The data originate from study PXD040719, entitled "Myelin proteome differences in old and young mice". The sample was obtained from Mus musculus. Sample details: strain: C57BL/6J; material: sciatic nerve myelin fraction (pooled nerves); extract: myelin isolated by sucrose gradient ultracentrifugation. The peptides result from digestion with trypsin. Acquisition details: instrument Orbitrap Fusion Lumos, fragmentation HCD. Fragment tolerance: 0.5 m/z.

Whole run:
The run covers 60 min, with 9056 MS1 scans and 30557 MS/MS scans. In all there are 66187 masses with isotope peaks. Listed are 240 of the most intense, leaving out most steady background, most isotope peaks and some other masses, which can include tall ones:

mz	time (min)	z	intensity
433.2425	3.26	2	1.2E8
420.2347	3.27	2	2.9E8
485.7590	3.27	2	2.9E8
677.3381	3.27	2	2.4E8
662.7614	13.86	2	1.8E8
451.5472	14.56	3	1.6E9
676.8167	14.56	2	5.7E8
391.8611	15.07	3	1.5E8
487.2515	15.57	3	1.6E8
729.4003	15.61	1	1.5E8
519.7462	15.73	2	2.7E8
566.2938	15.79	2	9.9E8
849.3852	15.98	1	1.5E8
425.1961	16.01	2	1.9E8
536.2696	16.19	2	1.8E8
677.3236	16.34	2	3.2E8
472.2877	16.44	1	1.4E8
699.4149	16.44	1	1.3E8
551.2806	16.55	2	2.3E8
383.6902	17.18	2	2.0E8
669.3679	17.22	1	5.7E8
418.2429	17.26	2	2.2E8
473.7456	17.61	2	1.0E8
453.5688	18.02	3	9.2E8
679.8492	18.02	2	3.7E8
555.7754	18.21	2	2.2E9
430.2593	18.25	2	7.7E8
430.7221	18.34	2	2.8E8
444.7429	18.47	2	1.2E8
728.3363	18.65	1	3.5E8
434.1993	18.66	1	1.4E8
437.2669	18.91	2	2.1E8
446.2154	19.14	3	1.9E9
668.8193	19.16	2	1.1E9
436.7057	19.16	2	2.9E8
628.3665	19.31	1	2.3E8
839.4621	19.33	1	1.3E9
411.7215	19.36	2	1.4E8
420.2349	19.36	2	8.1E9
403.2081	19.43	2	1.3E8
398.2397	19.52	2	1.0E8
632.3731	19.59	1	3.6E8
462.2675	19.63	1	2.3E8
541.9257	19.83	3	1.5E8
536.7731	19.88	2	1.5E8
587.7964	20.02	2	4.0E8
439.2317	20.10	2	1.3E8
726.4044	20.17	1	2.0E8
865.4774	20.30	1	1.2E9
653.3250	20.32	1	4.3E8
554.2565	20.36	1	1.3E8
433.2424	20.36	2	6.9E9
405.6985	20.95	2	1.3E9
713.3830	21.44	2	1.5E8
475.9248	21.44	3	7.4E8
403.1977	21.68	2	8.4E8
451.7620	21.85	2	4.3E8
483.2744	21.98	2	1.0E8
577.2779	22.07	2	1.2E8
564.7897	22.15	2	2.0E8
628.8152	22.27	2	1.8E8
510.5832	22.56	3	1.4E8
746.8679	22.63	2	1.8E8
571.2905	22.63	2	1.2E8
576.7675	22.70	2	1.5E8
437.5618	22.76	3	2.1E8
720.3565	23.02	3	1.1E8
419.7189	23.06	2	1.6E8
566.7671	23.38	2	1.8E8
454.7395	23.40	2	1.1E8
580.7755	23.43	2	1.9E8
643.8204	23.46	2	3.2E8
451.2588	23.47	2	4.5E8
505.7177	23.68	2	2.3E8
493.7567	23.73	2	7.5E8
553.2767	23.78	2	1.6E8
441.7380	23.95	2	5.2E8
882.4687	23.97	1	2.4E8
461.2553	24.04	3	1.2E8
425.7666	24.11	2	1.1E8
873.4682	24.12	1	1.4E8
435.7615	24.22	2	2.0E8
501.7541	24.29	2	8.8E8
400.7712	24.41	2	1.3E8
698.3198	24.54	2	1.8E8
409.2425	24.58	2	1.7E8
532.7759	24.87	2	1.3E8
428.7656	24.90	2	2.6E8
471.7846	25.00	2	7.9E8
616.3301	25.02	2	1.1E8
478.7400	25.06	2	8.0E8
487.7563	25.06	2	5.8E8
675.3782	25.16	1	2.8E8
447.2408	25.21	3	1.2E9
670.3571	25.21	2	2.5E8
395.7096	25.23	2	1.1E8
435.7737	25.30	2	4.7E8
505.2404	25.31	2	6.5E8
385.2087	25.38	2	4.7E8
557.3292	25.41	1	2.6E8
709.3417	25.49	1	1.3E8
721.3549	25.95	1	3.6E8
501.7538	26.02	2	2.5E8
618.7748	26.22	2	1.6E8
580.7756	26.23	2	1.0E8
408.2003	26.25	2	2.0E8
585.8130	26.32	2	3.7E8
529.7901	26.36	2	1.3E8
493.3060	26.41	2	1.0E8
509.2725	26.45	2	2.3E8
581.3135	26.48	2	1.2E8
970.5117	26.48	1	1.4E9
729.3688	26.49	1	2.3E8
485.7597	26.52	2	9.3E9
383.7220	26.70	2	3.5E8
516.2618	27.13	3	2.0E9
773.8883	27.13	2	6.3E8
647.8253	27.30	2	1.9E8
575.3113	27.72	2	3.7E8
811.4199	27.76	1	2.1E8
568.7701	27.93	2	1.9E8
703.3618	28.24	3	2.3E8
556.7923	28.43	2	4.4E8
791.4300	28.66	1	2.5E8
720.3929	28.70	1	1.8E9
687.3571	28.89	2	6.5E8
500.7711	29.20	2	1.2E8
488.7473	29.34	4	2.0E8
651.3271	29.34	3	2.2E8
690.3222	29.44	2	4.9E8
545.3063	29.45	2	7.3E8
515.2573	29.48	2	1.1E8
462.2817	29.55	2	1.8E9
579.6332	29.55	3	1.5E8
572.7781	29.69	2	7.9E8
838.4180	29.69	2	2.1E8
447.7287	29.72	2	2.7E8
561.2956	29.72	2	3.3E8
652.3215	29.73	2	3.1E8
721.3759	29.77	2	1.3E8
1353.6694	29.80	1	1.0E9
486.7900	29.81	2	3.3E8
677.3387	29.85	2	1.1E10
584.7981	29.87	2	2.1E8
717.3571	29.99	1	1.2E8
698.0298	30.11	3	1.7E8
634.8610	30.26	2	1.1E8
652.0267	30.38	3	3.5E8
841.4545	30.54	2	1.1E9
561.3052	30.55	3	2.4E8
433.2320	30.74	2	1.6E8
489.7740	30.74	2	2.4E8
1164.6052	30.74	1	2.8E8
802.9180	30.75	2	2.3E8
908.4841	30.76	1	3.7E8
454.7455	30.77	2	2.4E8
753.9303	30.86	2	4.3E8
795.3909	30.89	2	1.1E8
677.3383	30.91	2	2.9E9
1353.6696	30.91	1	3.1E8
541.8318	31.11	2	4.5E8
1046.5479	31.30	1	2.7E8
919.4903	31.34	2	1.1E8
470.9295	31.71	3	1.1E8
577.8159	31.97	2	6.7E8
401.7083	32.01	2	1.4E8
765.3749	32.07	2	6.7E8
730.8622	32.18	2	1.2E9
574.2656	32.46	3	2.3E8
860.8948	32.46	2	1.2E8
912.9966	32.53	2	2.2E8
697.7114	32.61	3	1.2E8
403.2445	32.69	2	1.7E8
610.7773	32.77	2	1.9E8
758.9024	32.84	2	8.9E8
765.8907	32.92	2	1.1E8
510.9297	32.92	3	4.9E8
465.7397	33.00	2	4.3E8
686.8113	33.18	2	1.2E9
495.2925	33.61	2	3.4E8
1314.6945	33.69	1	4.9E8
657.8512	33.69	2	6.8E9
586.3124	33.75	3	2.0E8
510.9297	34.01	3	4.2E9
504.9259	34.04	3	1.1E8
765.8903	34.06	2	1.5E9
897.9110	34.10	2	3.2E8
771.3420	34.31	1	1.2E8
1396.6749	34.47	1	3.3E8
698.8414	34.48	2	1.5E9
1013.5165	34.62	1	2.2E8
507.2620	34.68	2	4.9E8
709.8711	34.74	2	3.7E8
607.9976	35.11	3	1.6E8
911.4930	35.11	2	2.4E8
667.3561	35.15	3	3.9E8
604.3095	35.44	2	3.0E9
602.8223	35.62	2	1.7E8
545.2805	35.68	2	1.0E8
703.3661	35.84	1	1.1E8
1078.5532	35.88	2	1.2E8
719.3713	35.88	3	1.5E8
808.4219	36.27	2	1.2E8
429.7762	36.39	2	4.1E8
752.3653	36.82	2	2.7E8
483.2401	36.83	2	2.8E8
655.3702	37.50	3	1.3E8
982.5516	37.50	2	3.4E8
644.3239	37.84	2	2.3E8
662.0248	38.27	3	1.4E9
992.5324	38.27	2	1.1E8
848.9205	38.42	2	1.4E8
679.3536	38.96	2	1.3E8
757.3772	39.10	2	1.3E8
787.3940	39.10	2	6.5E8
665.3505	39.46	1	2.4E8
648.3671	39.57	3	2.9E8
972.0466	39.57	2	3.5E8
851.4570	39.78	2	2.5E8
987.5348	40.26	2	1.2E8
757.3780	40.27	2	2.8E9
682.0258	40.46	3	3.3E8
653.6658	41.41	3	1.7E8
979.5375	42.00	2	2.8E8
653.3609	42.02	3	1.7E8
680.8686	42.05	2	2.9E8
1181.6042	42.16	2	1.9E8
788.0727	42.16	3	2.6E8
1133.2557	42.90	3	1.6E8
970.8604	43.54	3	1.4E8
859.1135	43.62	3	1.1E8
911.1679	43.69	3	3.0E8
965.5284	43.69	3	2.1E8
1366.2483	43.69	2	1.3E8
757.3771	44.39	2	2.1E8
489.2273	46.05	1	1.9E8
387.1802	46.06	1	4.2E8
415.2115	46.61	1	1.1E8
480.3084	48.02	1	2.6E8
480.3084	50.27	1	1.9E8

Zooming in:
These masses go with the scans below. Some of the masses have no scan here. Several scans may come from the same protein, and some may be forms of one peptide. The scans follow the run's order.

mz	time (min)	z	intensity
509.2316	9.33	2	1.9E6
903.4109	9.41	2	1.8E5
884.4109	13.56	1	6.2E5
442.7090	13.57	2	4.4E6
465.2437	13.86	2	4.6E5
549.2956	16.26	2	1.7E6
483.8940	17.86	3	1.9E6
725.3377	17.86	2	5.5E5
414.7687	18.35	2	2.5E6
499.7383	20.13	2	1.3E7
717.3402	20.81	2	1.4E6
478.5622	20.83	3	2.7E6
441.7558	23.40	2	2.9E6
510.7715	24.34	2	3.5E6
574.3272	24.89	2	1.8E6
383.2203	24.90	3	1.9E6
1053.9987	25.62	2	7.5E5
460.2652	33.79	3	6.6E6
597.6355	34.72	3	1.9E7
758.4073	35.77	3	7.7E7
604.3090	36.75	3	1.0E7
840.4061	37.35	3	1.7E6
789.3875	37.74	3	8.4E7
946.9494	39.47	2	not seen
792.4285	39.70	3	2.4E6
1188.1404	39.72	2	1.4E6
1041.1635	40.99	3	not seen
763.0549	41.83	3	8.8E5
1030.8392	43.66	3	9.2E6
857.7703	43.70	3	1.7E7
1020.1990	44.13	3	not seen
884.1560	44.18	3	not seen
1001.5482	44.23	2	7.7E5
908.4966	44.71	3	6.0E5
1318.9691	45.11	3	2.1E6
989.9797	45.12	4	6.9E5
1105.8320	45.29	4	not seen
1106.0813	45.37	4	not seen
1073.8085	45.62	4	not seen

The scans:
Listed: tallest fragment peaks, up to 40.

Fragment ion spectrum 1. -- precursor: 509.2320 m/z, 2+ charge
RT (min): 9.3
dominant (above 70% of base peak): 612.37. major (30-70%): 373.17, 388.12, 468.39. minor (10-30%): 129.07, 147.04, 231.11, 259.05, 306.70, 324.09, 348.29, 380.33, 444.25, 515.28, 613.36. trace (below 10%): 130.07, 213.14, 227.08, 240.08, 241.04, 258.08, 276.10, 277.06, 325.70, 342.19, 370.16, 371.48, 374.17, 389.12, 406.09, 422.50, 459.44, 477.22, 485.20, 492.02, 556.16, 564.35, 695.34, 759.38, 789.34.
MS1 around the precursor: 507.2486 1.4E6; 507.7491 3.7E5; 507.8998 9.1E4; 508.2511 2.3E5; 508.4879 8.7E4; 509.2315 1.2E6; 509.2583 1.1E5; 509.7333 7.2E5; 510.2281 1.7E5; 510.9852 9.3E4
Matched peaks:
147.04 y1 +K
276.10 y2 +E
373.17 y3 +P
444.25 y4 +A
515.28 y5 +A
612.37 y6 +P
306.70 y6(2+)
759.38 y7 +M[Oxidation]
380.33 y7(2+)
259.05 b2 +EE
406.09 b3 +M[Oxidation]
129.07 y1-H2O
241.04 b2-H2O
388.12 b3-H2O
485.20 b4-H2O
556.16 b5-H2O
231.11 a2
374.17 y3+i
613.36 y6+i
Call: EEM[Oxidation]PAAPEK
Estimated probability: 99%

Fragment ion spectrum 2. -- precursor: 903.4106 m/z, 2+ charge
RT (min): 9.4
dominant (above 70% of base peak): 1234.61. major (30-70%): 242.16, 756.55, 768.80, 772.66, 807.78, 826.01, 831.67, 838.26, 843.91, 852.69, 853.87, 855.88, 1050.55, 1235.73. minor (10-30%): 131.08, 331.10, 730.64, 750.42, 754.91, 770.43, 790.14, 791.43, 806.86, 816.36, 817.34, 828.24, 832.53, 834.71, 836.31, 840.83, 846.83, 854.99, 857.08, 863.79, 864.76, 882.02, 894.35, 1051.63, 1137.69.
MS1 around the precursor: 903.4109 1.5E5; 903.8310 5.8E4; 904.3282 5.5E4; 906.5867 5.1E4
Matched peaks:
1050.55 y11
1137.69 y12 +S
1234.61 y13 +P
242.16 b2 +LQ
756.55 b7
750.42 y8-H2O
730.64 y15-H2O(2+)
836.31 b8-NH3
894.35 p-H2O(2+)
1051.63 y11+i
1235.73 y13+i
Call: LQSQDPSPANGSSSESSK
Estimated probability: 90%

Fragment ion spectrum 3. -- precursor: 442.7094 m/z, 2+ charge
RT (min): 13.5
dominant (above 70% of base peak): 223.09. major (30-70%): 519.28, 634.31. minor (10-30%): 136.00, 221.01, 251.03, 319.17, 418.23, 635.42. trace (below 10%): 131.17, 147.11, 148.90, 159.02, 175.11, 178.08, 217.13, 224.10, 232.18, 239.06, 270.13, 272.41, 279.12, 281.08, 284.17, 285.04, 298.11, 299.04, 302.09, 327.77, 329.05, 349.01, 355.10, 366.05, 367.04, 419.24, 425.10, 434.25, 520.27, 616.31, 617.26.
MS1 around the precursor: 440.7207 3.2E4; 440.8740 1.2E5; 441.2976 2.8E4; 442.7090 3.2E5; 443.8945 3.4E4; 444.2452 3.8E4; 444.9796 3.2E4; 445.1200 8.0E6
Matched peaks:
175.11 y1 +R
232.18 y2 +G
319.17 y3 +S
418.23 y4 +V
519.28 y5 +T
634.31 y6 +D
251.03 b2 +SY
366.05 b3 +D
302.09 y3-NH3
616.31 y6-H2O
223.09 a2
136.00 immonium Y
419.24 y4+i
520.27 y5+i
635.42 y6+i
Call: SYDTVSGR
Estimated probability: 99%

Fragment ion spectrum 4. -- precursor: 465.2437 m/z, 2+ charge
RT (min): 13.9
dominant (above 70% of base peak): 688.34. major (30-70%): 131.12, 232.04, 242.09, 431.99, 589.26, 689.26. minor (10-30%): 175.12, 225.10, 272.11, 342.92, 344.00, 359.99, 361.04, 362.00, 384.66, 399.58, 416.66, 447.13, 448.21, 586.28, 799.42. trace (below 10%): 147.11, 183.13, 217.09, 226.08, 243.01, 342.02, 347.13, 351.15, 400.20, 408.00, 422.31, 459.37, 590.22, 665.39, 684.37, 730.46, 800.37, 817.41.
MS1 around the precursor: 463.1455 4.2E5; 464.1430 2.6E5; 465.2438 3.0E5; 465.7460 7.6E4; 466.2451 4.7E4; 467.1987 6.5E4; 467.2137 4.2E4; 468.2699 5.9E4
Matched peaks:
175.12 y1 +R
232.04 y2 +G
347.13 y3 +D
589.26 y5 +NQ
688.34 y6 +V
242.09 b2 +LQ
225.10 b2-NH3
590.22 y5+i
689.26 y6+i
Call: LQVNQDGR
Estimated probability: 85%
Runners-up: another sequence or form, probability 15%

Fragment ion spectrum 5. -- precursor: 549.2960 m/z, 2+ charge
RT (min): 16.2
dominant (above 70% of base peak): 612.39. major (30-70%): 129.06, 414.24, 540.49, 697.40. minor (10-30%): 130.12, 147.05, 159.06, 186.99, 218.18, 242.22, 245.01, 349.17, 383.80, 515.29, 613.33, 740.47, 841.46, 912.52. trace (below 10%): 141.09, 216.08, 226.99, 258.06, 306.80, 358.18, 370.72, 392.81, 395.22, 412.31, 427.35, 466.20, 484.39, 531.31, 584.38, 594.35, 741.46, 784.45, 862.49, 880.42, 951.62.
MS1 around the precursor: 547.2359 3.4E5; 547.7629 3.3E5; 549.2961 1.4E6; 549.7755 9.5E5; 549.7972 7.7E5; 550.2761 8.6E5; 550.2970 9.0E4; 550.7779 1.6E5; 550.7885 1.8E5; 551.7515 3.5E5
Matched peaks:
147.05 y1 +K
218.18 y2 +A
515.29 y5 +PAE
612.39 y6 +P
306.80 y6(2+)
740.47 y7 +K
370.72 y7(2+)
427.35 y8(2+) +I
245.01 b2 +ED
358.18 b3 +I
880.42 b8
129.06 y1-H2O
594.35 y6-H2O
226.99 b2-H2O
862.49 b8-H2O
540.49 p-H2O(2+)
613.33 y6+i
741.46 y7+i
Call: EDIKPPAEAK
Estimated probability: 99%

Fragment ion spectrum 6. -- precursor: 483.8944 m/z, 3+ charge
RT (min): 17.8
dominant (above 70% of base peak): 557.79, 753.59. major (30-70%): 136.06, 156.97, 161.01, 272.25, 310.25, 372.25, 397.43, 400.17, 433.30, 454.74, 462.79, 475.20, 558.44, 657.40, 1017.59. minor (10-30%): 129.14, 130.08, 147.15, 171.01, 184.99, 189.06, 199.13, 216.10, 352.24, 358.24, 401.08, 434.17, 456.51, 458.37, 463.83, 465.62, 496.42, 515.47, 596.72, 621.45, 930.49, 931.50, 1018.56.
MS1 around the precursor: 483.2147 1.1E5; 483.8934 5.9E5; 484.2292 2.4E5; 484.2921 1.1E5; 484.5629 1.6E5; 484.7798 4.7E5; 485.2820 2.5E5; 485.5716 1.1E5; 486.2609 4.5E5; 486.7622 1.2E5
Matched peaks:
147.15 y1 +K
310.25 y2 +Y
657.40 y5 +PHI
930.49 y8 +SEG
465.62 y8(2+)
1017.59 y9 +S
557.79 y10(2+) +P
372.25 y10(3+)
189.06 b2 +ST
433.30 b4 +M[Oxidation]P
397.43 b8(2+)
129.14 y1-H2O
171.01 b2-H2O
161.01 a2
136.06 immonium Y
931.50 y8+i
1018.56 y9+i
Call: STM[Oxidation]PSSEGPHIYK
Estimated probability: 99%

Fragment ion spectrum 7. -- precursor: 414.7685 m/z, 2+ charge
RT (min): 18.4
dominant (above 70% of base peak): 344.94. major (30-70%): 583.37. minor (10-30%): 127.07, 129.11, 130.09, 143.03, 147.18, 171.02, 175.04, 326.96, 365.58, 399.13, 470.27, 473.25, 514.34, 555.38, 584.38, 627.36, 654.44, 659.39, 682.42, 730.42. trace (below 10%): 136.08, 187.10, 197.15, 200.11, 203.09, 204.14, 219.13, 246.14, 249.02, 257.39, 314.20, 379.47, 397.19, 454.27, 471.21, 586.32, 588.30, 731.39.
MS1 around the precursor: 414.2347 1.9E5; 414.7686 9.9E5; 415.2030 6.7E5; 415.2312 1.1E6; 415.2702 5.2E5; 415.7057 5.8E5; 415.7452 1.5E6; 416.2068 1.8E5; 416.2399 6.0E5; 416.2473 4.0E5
Matched peaks:
175.04 y1 +R
246.14 y2 +A
454.27 b4
583.37 b5 +E
654.44 b6 +A
470.27 y4-H2O
682.42 y6-H2O
200.11 a2
555.38 a5
584.38 b5+i
Call: KVLLEAR
Estimated probability: 40%
Runners-up: RIEAIVK, probability 30%; another sequence or form, probability 30%
Different peptides fit this precursor.

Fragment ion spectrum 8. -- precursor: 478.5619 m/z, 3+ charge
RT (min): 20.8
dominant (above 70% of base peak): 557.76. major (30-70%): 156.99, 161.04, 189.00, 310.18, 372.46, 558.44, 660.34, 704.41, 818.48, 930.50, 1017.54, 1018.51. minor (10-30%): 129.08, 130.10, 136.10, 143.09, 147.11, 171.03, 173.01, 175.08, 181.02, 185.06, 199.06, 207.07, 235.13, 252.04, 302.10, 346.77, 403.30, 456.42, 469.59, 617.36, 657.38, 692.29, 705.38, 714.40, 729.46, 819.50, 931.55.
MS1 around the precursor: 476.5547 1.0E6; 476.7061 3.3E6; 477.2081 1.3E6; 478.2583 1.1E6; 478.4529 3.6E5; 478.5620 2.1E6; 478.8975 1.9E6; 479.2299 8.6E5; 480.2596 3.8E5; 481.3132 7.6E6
Compared with scan 6, this peptide measures about 16.00 Da lighter. Recurring here: that scan's b2, y1, y2, y5, y8, y9, y10(2+) and y10(3+).
Matched peaks:
147.11 y1 +K
310.18 y2 +Y
657.38 y5 +PHI
714.40 y6 +G
930.50 y8 +SE
1017.54 y9 +S
557.76 y10(2+) +P
372.46 y10(3+)
189.00 b2 +ST
129.08 y1-H2O
171.03 b2-H2O
302.10 b3-H2O
161.04 a2
136.10 immonium Y
931.55 y8+i
1018.51 y9+i
Call: STMPSSEGPHIYK
Estimated probability: 99%

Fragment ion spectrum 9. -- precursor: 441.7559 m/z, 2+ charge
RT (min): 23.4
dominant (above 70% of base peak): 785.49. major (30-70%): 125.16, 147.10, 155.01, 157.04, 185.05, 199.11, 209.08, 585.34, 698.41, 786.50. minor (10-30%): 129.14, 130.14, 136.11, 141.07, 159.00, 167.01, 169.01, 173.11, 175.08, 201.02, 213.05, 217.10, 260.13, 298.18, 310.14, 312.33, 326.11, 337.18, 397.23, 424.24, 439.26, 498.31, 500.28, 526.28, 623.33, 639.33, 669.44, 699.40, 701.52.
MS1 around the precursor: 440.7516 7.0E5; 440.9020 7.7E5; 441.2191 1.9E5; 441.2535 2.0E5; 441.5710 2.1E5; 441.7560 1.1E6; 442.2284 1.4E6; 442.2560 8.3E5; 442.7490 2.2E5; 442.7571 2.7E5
Matched peaks:
147.10 y1 +K
260.13 y2 +I
397.23 y3 +H
498.31 y4 +T
585.34 y5 +S
698.41 y6 +I
785.49 y7 +S
185.05 b2 +PS
298.18 b3 +I
623.33 b6 +STH
312.33 b6(2+)
129.14 y1-H2O
167.01 b2-H2O
157.04 a2
699.40 y6+i
786.50 y7+i
Call: PSISTHIK
Estimated probability: 99%

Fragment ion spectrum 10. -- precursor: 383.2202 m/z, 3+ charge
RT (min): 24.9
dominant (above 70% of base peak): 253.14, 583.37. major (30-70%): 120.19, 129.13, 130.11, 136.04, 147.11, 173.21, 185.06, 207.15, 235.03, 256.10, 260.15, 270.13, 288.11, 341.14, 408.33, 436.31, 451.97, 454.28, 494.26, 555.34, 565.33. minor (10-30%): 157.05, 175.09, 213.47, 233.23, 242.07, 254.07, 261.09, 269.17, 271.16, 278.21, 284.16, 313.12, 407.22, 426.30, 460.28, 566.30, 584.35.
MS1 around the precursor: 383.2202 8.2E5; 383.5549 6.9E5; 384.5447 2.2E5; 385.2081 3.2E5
Matched peaks:
147.11 y1 +K
260.15 y2 +L
407.22 y3 +F
494.26 y4 +S
565.33 y5 +A
270.13 b2 +LR
454.28 b4 +PS
583.37 b5 +E
129.13 y1-H2O
426.30 a4
120.19 immonium F
566.30 y5+i
584.35 b5+i
Call: LRPSEASFLK
Estimated probability: 99%

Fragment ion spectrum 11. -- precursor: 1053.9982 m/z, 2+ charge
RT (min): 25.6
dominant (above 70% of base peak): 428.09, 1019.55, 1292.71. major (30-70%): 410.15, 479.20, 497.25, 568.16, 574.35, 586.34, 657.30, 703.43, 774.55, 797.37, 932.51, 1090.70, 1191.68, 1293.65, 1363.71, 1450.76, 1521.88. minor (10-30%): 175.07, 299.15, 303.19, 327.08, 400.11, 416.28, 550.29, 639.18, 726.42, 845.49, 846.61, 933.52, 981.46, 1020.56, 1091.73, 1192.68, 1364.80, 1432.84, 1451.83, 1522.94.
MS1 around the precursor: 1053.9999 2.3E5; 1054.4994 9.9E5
Matched peaks:
175.07 y1 +R
303.19 y2 +Q
416.28 y3 +L
574.35 y5 +GT
703.43 y6 +E
774.55 y7 +A
845.49 y8 +A
932.51 y9 +S
1019.55 y10 +S
1090.70 y11 +A
1191.68 y12 +T
1292.71 y13 +T
1363.71 y14 +A
1450.76 y15 +S
1521.88 y16 +A
327.08 b4
428.09 b5 +T
586.34 b7 +SA
657.30 b8 +A
1432.84 y15-H2O
410.15 b5-H2O
497.25 b6-H2O
639.18 b8-H2O
797.37 b10-H2O
299.15 a4
400.11 a5
846.61 y8+i
933.52 y9+i
1020.56 y10+i
1091.73 y11+i
1192.68 y12+i
1293.65 y13+i
1364.80 y14+i
1451.83 y15+i
1522.94 y16+i
Call: [Gln->pyro-Glu]-QGSATSAASATTASSAAEGTLQR
Estimated probability: 99%

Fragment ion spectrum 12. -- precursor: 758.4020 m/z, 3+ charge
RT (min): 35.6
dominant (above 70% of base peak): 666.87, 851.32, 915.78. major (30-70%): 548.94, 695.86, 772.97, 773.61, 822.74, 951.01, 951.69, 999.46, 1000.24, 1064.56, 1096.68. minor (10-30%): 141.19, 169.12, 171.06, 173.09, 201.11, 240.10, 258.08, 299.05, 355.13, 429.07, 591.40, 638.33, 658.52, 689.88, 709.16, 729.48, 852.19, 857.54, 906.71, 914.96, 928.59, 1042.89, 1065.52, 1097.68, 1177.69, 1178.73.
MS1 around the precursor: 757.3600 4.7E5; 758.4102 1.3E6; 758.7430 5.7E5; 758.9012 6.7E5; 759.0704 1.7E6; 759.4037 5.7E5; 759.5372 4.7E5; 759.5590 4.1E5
Matched peaks:
591.40 y5
709.16 y13(2+)
772.97 y15(2+) +GA
822.74 y16(2+) +V
548.94 y16(3+)
851.32 y17(2+) +G
915.78 y18(2+) +Q[Deamidated]
951.01 y19(2+) +A
999.46 y20(2+) +P
666.87 y20(3+)
1042.89 y21(2+) +S
695.86 y21(3+)
729.48 b8
857.54 b10 +GA
906.71 y18-H2O(2+)
171.06 b2-H2O
258.08 b3-H2O
355.13 b4-H2O
Call: TSSPAQ[Deamidated]GVGASVSALRPDLGFVR
Estimated probability: 85%
Runners-up: another sequence or form, probability 15%

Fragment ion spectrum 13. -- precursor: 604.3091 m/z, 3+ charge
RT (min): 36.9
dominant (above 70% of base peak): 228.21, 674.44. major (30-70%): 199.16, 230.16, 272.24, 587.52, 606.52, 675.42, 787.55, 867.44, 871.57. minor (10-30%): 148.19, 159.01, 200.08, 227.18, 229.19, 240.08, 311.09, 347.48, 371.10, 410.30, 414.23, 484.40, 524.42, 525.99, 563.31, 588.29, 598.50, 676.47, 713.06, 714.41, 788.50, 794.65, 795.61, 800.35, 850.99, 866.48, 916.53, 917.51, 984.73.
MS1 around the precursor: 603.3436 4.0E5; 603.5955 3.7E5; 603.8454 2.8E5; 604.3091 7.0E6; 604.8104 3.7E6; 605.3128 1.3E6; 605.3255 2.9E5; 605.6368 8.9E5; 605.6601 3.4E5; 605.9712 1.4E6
Matched peaks: no ion series assigned
Call: none found

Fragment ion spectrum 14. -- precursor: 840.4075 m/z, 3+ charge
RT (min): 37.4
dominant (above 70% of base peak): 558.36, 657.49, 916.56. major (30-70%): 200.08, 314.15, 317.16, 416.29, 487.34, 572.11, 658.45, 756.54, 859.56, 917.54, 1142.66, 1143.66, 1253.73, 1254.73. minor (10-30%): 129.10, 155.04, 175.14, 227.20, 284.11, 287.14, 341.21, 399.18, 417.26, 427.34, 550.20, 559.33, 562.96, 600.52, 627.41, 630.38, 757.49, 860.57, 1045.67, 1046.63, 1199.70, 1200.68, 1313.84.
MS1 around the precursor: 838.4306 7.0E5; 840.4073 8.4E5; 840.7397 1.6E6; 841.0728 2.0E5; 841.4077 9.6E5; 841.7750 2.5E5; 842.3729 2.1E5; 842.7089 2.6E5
Matched peaks:
175.14 y1 +R
317.16 y3 +AA
416.29 y4 +V
487.34 y5 +A
558.36 y6 +A
657.49 y7 +V
756.54 y8 +V
859.56 y9 +C
916.56 y10 +G
1045.67 y11 +E
1142.66 y12 +P
572.11 y12(2+)
1199.70 y13 +G
600.52 y13(2+)
1313.84 y14 +N
129.10 b2 +GA
200.08 b3 +A
287.14 b4 +S
559.33 y6+i
658.45 y7+i
860.57 y9+i
917.54 y10+i
1046.63 y11+i
1143.66 y12+i
1200.68 y13+i
Call: GAASSTDSLDTLSNGPEGCVVAAVAAR
Estimated probability: 99%

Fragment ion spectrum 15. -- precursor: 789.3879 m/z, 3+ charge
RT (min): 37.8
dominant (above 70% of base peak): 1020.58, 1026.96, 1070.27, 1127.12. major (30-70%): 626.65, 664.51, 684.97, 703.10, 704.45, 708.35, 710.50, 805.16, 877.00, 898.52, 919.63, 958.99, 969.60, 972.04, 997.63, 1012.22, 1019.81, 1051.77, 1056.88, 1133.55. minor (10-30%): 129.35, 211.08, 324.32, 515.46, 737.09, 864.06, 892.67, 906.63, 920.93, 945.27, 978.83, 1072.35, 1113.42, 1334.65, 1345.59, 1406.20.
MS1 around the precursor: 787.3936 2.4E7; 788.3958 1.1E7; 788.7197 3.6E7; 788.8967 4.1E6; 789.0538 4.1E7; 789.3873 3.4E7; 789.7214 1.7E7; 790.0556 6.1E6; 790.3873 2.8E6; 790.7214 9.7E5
Matched peaks: no ion series assigned
Call: not identified

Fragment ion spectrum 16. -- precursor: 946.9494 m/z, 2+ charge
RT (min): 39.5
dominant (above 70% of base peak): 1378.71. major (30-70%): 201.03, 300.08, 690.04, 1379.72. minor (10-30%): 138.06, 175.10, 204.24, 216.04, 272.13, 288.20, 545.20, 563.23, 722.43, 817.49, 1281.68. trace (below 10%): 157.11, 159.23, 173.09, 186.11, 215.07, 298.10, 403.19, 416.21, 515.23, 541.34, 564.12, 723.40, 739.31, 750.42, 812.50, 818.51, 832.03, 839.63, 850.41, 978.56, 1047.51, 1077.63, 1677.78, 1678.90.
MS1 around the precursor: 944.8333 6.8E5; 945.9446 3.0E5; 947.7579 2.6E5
Matched peaks:
175.10 y1 +R
288.20 y2 +L
403.19 y3 +D
722.43 y6 +GFD
850.41 y7 +Q
978.56 y8 +Q
1077.63 y9 +V
1281.68 y11 +GF
1378.71 y12 +P
690.04 y12(2+)
739.31 y13(2+) +V
1677.78 y15 +PC
839.63 y15(2+)
216.04 b2 +SQ
416.21 b4 +PC
515.23 b5 +V
157.11 y1-H2O
723.40 y6+i
1379.72 y12+i
1678.90 y15+i
Call: SQPCVPGFVQQGFDDLR
Estimated probability: 99%

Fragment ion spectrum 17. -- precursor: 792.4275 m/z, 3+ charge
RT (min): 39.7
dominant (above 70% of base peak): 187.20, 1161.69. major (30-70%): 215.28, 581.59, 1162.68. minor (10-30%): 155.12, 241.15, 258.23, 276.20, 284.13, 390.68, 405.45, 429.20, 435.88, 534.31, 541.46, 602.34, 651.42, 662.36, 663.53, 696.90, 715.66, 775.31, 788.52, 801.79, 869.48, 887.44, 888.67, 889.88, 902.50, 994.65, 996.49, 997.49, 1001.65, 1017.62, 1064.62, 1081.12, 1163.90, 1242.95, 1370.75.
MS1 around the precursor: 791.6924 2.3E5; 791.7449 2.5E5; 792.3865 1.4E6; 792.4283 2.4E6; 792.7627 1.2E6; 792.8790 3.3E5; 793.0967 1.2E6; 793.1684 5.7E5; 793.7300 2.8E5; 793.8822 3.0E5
Matched peaks:
602.34 y5
715.66 y6 +L
1064.62 y9 +ADY
1161.69 y10 +P
581.59 y10(2+)
1081.12 y21(2+)
215.28 b2 +TI
1001.65 b20(2+)
187.20 a2
284.13 a3
1162.68 y10+i
Call: TIPVSSGITSSALPADYLVEINK
Estimated probability: 90%

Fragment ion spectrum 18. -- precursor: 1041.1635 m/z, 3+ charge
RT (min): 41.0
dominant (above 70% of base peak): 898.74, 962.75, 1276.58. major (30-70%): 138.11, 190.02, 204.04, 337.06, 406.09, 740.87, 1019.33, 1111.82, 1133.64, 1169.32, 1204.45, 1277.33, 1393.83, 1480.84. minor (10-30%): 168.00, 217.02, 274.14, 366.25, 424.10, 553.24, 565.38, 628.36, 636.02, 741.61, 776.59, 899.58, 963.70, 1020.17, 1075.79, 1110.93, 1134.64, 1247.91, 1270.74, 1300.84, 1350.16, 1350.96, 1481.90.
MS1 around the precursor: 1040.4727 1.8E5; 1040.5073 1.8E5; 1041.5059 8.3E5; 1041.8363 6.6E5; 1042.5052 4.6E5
Matched peaks:
1133.64 y11
1270.74 y12 +H
636.02 y12(2+)
1480.84 y14 +PL
740.87 y14(2+)
776.59 y15(2+) +A
898.74 y17(2+) +PF
1075.79 y21(2+)
1110.93 y22(2+) +A
1204.45 y24(2+) +AD
1247.91 y25(2+) +S
1276.58 y26(2+) +G
1350.16 y27(2+) +F
190.02 b1 +[Acetyl]-M[Oxidation]
337.06 b2 +M[Oxidation]
424.10 b3 +S
628.36 b5 +FG
406.09 b3-H2O
553.24 b4-H2O
962.75 y19(2+) or y8
1019.33 y20(2+) or y9
1134.64 y11+i
1481.90 y14+i
Call: [Acetyl]-M[Oxidation]M[Oxidation]SFGSADALLGAPFAPLHGGGSLHYSLSR
Estimated probability: 99%

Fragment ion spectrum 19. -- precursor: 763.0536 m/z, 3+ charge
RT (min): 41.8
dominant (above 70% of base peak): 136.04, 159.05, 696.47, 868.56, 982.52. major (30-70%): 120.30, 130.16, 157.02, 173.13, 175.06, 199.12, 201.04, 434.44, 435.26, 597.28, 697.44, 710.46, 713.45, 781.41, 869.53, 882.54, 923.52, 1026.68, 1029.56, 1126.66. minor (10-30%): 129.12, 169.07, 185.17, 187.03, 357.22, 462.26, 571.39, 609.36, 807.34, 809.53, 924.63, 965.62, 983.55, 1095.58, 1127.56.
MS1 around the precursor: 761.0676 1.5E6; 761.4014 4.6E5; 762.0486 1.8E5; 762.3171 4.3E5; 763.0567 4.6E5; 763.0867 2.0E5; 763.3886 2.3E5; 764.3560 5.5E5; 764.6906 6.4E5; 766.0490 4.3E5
Matched peaks:
434.44 y4
597.28 y5 +Y
710.46 y6 +I
781.41 y7 +A
868.56 y8 +S
982.52 y9 +N
882.54 b8
1029.56 b9 +F
129.12 y1-H2O
169.07 a2
1095.58 y10 or y19(2+)
120.30 immonium F
136.04 immonium Y
869.53 y8+i
983.55 y9+i
Call: PVIENLSEFYINSAIYGETK
Estimated probability: 99%

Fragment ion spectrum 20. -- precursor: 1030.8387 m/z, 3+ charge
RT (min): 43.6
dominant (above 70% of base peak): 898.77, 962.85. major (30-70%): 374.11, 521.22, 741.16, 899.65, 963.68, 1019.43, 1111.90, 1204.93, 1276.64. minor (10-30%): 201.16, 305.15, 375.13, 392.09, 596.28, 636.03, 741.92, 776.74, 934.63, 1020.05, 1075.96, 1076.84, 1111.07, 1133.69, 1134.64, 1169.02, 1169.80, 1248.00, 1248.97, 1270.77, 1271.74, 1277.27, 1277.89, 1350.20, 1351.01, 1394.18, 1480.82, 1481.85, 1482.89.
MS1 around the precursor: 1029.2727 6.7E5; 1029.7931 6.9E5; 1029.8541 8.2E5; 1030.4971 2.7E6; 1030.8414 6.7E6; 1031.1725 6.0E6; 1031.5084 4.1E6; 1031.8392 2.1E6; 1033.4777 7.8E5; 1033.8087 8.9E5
Matched peaks: no ion series assigned
Call: unassigned

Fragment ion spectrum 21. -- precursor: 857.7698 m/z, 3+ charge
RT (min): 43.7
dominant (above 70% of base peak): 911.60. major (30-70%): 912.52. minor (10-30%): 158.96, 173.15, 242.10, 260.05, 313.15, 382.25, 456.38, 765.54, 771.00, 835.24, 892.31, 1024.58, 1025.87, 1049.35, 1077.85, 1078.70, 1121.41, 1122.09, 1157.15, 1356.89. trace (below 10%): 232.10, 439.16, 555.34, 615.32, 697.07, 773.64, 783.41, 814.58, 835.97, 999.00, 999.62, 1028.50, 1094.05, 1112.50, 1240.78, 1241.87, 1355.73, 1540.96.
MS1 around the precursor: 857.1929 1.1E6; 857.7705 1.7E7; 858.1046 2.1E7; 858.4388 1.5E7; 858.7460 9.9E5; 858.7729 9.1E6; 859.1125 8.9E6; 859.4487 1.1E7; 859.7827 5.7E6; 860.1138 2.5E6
Matched peaks:
814.58 y7
911.60 y8 +P
456.38 y8(2+)
1024.58 y9 +L
1240.78 y11 +CI
1355.73 y12 +D
835.24 y15(2+) +EAL
999.00 y18(2+) +TLL
1049.35 y19(2+) +T
1077.85 y20(2+) +G
1121.41 y21(2+) +S
173.15 b2 +DG
260.05 b3 +S
242.10 b3-H2O
313.15 b4-H2O
232.10 a3
765.54 b16-H2O(2+) or y22-H2O(3+)
912.52 y8+i
1241.87 y11+i
Call: DGSASGTTLLEALDCILPPTRPTDK
Estimated probability: 99%

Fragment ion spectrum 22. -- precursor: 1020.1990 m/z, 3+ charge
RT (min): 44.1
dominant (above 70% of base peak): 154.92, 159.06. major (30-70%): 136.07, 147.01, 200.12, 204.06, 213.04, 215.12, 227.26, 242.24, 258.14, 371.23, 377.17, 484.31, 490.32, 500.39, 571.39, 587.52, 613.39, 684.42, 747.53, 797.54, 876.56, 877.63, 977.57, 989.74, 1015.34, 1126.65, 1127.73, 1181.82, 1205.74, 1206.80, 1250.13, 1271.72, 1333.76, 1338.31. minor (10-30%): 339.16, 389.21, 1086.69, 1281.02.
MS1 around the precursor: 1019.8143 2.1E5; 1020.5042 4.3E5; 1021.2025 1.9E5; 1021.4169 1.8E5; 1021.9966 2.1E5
Matched peaks:
377.17 y3 +TEK
490.32 y4 +L
339.16 y5(2+) +W
747.53 y6 +A
876.56 y7 +E
989.74 y8 +L
1205.74 y10 +CL
1333.76 y11 +Q
242.24 b2 +LQ
371.23 b3 +E
484.31 b4 +I
571.39 b5 +S
684.42 b6 +I
797.54 b7 +L
159.06 immonium W
1206.80 y10+i
Call: LQEISILWQELLEEQCLLEAWLTEK via the M+1 peak
Estimated probability: 98%

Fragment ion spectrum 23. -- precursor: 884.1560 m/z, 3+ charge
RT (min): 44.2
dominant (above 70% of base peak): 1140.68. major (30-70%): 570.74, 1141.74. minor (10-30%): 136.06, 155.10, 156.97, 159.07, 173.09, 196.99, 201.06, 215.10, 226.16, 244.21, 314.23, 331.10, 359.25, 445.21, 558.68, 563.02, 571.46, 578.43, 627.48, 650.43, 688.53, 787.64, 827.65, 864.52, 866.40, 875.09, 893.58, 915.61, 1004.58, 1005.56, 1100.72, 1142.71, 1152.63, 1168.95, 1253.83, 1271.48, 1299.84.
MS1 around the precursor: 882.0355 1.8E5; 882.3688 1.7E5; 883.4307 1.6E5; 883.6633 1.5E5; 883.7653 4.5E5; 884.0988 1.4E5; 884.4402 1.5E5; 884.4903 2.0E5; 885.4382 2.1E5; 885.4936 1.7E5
Matched peaks:
359.25 y3 +AIR
688.53 y6 +TID
787.64 y7 +V
915.61 y8 +Q
1140.68 y10 +PQ
570.74 y10(2+)
1253.83 y11 +L
627.48 y11(2+)
201.06 b2 +SI
314.23 b3 +I
445.21 b4 +M
1004.58 b9-H2O
173.09 a2
136.06 immonium Y
1141.74 y10+i
Call: SIIMYLTSLFEVLPQQVTIDAIR
Estimated probability: 90%

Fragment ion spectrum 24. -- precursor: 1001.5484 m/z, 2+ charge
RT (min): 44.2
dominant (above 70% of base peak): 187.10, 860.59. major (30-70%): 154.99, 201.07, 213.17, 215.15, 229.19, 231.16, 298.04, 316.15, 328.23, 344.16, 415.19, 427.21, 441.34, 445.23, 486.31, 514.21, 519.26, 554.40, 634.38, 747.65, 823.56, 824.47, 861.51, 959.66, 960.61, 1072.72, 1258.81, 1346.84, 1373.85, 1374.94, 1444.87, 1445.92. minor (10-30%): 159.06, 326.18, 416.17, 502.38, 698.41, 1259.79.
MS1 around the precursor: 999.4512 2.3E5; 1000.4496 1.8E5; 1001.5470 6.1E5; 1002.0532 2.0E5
Matched peaks:
519.26 y4
634.38 y5 +D
747.65 y6 +I
860.59 y7 +L
959.66 y8 +V
1072.72 y9 +L
1258.81 y10 +W
1373.85 y11 +D
1444.87 y12 +A
215.15 b2 +TI
316.15 b3 +T
445.23 b4 +E
502.38 y4-NH3
427.21 b4-H2O
187.10 a2
159.06 immonium W
861.51 y7+i
1259.79 y10+i
1374.94 y11+i
1445.92 y12+i
Call: TITELADWLVLIDQMLK
Estimated probability: 99%

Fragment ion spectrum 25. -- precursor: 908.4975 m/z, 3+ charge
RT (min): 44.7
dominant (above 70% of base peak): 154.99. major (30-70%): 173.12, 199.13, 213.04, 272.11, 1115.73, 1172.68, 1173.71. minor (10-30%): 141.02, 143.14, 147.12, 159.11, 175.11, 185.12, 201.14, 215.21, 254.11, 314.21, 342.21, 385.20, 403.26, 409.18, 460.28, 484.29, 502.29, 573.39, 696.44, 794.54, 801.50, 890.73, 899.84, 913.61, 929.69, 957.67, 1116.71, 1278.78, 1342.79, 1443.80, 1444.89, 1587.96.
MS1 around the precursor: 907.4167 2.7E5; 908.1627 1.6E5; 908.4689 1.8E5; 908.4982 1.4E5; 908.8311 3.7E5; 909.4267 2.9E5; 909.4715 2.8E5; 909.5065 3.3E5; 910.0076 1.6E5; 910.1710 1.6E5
Matched peaks:
147.12 y1 +K
460.28 y4 +EAI
573.39 y5 +L
801.50 y7 +EV
929.69 y8 +Q
1115.73 y9 +W
1172.68 y10 +G
1342.79 y12 +GL
1443.80 y13 +T
403.26 b4
502.29 b5 +V
314.21 y3-NH3
272.11 b3-H2O
385.20 b4-H2O
484.29 b5-H2O
159.11 immonium W
1116.71 y9+i
1173.71 y10+i
Call: STTIVIAYVMTVTGLGWQEVLEAIK via the M+1 peak
Estimated probability: 90%

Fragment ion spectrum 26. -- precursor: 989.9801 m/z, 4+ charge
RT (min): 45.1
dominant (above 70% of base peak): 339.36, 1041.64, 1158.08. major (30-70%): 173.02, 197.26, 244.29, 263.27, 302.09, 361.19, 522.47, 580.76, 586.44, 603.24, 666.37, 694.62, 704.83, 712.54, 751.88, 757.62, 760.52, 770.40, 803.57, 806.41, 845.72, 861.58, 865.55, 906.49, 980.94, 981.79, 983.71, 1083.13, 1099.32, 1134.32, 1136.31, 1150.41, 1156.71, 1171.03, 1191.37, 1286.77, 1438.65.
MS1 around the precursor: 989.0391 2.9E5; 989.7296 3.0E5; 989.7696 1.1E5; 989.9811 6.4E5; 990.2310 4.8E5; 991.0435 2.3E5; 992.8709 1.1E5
Matched peaks:
361.19 y3 +GER
603.24 y5 +IE
845.72 y7 +EL
1041.64 y9 +PV
1156.71 y10 +D
173.02 b2 +GD
302.09 b3 +E
806.41 b7
Call: GDEVIEYDGEFSADTLVEFLLDVLEDPVELIEGER via the M+2 peak
Estimated probability: 60%
Runners-up: another sequence or form, probability 40%

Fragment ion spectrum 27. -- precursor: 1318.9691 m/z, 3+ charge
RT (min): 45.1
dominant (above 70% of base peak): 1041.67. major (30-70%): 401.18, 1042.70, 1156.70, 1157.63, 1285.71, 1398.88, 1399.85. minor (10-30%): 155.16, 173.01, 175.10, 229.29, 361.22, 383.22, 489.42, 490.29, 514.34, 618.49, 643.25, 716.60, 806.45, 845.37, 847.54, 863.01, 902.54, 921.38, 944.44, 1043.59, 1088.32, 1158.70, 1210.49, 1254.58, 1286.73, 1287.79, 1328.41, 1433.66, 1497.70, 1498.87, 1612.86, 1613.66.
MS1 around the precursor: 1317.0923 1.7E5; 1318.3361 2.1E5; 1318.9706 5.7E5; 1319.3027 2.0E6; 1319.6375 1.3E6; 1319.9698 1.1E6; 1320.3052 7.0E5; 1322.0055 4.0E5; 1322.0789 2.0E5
Matched peaks:
175.10 y1 +R
361.22 y3 +GE
490.29 y4 +E
716.60 y6 +LI
845.37 y7 +E
944.44 y8 +V
1041.67 y9 +P
1156.70 y10 +D
1285.71 y11 +E
1398.88 y12 +L
1612.86 y14 +DV
173.01 b2 +GD
401.18 b4 +EV
514.34 b5 +I
643.25 b6 +E
806.45 b7 +Y
921.38 b8 +D
1254.58 b11 +GEF
155.16 b2-H2O
383.22 b4-H2O
1042.70 y9+i
1157.63 y10+i
1286.73 y11+i
1399.85 y12+i
1613.66 y14+i
Call: GDEVIEYDGEFSADTLVEFLLDVLEDPVELIEGER
Estimated probability: 99%

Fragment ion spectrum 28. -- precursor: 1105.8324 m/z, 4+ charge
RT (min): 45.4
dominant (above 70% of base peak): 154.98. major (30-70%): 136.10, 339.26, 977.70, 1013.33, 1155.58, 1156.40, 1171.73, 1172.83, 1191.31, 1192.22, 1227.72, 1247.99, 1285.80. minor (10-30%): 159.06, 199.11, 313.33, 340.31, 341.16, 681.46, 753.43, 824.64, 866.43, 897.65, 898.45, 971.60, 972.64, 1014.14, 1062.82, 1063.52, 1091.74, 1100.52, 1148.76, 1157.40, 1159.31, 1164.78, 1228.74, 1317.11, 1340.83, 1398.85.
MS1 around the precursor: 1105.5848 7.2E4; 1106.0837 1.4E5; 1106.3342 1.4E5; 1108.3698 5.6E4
Matched peaks:
1227.72 y10
1340.83 y11 +I
977.70 y16(2+)
1013.33 y17(2+) +A
1062.82 y18(2+) +V
1155.58 y19(2+) +W
1191.31 y20(2+) +A
1247.99 y21(2+) +L
681.46 b5
1148.76 b19(2+)
136.10 immonium Y
159.06 immonium W
1228.74 y10+i
Call: KLYYLLQEGSYGYSFILAWVAFAFTFISGLM[Oxidation]YMILRK via the M+1 peak
Estimated probability: 45%
Runners-up: KLYYLLQEGSYGYSFILAWVAFAFTFISGLMYM[Oxidation]ILRK via the M+1 peak, probability 40%
Same sequence; the site is what is uncertain.

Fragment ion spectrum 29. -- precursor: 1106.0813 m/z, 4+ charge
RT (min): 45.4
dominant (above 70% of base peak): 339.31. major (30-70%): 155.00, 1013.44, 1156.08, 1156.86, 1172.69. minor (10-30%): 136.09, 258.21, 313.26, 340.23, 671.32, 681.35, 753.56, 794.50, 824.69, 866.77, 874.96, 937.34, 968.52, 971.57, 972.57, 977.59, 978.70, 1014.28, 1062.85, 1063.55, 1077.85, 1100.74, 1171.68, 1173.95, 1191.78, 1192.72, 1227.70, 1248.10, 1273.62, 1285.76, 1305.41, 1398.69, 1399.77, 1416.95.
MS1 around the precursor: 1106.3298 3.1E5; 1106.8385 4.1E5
Matched peaks:
1227.70 y10
977.59 y16(2+)
1013.44 y17(2+) +A
1062.85 y18(2+) +V
1156.08 y19(2+) +W
1248.10 y21(2+) +LA
681.35 b5
794.50 b6 +L
1398.69 b12-NH3
136.09 immonium Y
1399.77 b12-NH3+i
Call: KLYYLLQEGSYGYSFILAWVAFAFTFISGLM[Oxidation]YMILRK via the M+2 peak
Estimated probability: 45%
Runners-up: KLYYLLQEGSYGYSFILAWVAFAFTFISGLMYM[Oxidation]ILRK via the M+2 peak, probability 45%
Same sequence; the site is what is uncertain.

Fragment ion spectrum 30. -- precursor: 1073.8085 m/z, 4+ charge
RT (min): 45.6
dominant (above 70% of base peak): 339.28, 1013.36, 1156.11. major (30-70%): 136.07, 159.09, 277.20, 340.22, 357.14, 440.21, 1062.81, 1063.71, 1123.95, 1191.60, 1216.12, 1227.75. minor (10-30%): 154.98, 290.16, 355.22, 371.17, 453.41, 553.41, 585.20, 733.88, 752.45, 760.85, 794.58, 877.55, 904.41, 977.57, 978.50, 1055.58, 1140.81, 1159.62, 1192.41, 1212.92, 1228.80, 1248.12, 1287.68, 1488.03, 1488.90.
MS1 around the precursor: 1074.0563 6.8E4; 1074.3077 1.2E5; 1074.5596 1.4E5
Matched peaks:
1140.81 y9
1227.75 y10 +S
1488.03 y12 +FI
904.41 y15(2+) +AFT
977.57 y16(2+) +F
1013.36 y17(2+) +A
1062.81 y18(2+) +V
1156.11 y19(2+) +W
1191.60 y20(2+) +A
1248.12 y21(2+) +L
1123.95 y29(3+)
277.20 b2 +LY
440.21 b3 +Y
553.41 b4 +L
1287.68 b11
794.58 b6 or y20(3+)
136.07 immonium Y
159.09 immonium W
1228.80 y10+i
1488.90 y12+i
Call: LYYLLQEGSYGYSFILAWVAFAFTFISGLM[Oxidation]YMILRK via the M+1 peak
Estimated probability: 50%
Runners-up: LYYLLQEGSYGYSFILAWVAFAFTFISGLMYM[Oxidation]ILRK via the M+1 peak, probability 40%
Same sequence; the site is what is uncertain.

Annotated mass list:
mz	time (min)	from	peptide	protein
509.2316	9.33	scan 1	EEM[Oxidation]PAAPEK	Nefh
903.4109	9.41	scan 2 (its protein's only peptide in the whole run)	LQSQDPSPANGSSSESSK	Slc36a2 (rests on one peptide)
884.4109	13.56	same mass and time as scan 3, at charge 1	SYDTVSGR	a variant or close relative of Epb41l3
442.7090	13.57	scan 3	SYDTVSGR	a variant or close relative of Epb41l3
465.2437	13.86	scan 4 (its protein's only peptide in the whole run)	LQVNQDGR	Plcb3 (rests on one peptide)
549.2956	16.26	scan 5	EDIKPPAEAK	Nefh
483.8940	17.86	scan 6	STM[Oxidation]PSSEGPHIYK	Sgcd
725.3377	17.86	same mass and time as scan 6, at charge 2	STM[Oxidation]PSSEGPHIYK	Sgcd
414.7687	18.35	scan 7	KVLLEAR (only a guess)	-
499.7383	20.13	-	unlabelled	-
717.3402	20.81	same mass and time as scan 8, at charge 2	STMPSSEGPHIYK	Sgcd
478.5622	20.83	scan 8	STMPSSEGPHIYK	Sgcd
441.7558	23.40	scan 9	PSISTHIK	Nefh
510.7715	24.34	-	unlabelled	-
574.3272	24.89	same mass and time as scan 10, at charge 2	LRPSEASFLK	Utrn
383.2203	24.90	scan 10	LRPSEASFLK	Utrn
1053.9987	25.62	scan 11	[Gln->pyro-Glu]-QGSATSAASATTASSAAEGTLQR	Dusp15
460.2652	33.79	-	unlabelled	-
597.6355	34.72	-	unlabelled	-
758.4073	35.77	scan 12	TSSPAQ[Deamidated]GVGASVSALRPDLGFVR	Pllp
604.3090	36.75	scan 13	unlabelled	-
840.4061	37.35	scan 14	GAASSTDSLDTLSNGPEGCVVAAVAAR	Nefh
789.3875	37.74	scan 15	unlabelled	-
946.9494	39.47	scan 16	SQPCVPGFVQQGFDDLR	Utrn
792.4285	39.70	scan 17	TIPVSSGITSSALPADYLVEINK	Utrn
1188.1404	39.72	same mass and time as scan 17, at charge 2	TIPVSSGITSSALPADYLVEINK	Utrn
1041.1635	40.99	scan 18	[Acetyl]-M[Oxidation]M[Oxidation]SFGSADALLGAPFAPLHGGGSLHYSLSR	Nefh
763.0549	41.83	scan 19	PVIENLSEFYINSAIYGETK	Abcg2
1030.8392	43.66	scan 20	unlabelled	-
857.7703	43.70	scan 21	DGSASGTTLLEALDCILPPTRPTDK	Eef1a1
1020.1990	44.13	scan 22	LQEISILWQELLEEQCLLEAWLTEK via the M+1 peak	Utrn
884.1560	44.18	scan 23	SIIMYLTSLFEVLPQQVTIDAIR	Utrn
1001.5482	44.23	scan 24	TITELADWLVLIDQMLK	Utrn
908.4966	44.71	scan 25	STTIVIAYVMTVTGLGWQEVLEAIK via the M+1 peak	Dusp15
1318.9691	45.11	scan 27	GDEVIEYDGEFSADTLVEFLLDVLEDPVELIEGER	Casq1
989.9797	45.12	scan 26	GDEVIEYDGEFSADTLVEFLLDVLEDPVELIEGER via the M+2 peak (uncertain)	Casq1, if the peptide is right
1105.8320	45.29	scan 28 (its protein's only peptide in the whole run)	KLYYLLQEGSYGYSFILAWVAFAFTFISGLM[Oxidation]YMILRK via the M+1 peak (site uncertain)	Emp2 (rests on one peptide)
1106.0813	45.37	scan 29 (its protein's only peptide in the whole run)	KLYYLLQEGSYGYSFILAWVAFAFTFISGLM[Oxidation]YMILRK via the M+2 peak (site uncertain)	Emp2 (rests on one peptide)
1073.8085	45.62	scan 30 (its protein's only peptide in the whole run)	LYYLLQEGSYGYSFILAWVAFAFTFISGLM[Oxidation]YMILRK via the M+1 peak (site uncertain)	Emp2 (rests on one peptide)

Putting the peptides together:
- Scans 1, 5, 9, 14 and 18: 5 peptides of Neurofilament heavy polypeptide (Nefh, P19246). These scans cover residues 1-30, 67-93, 428-435, 799-808 and 1012-1020 of its 1090 residues.
- Scans 10, 16, 17, 22, 23 and 24: 6 peptides of Utrophin (Utrn, E9Q6R7). These scans cover residues 242-264, 524-548, 867-883, 1856-1878, 2046-2055 and 2232-2248 of its 3430 residues.
- Scans 11 and 25: 2 peptides of Dual specificity protein phosphatase 15 (Dusp15, Q8R4V2). These scans cover residues 95-119 and 177-199 of its 235 residues.
- Scans 28, 29 and 30: 2 peptides of Epithelial membrane protein 2 (Emp2, O88662). These scans cover residues 134-170 of its 172 residues.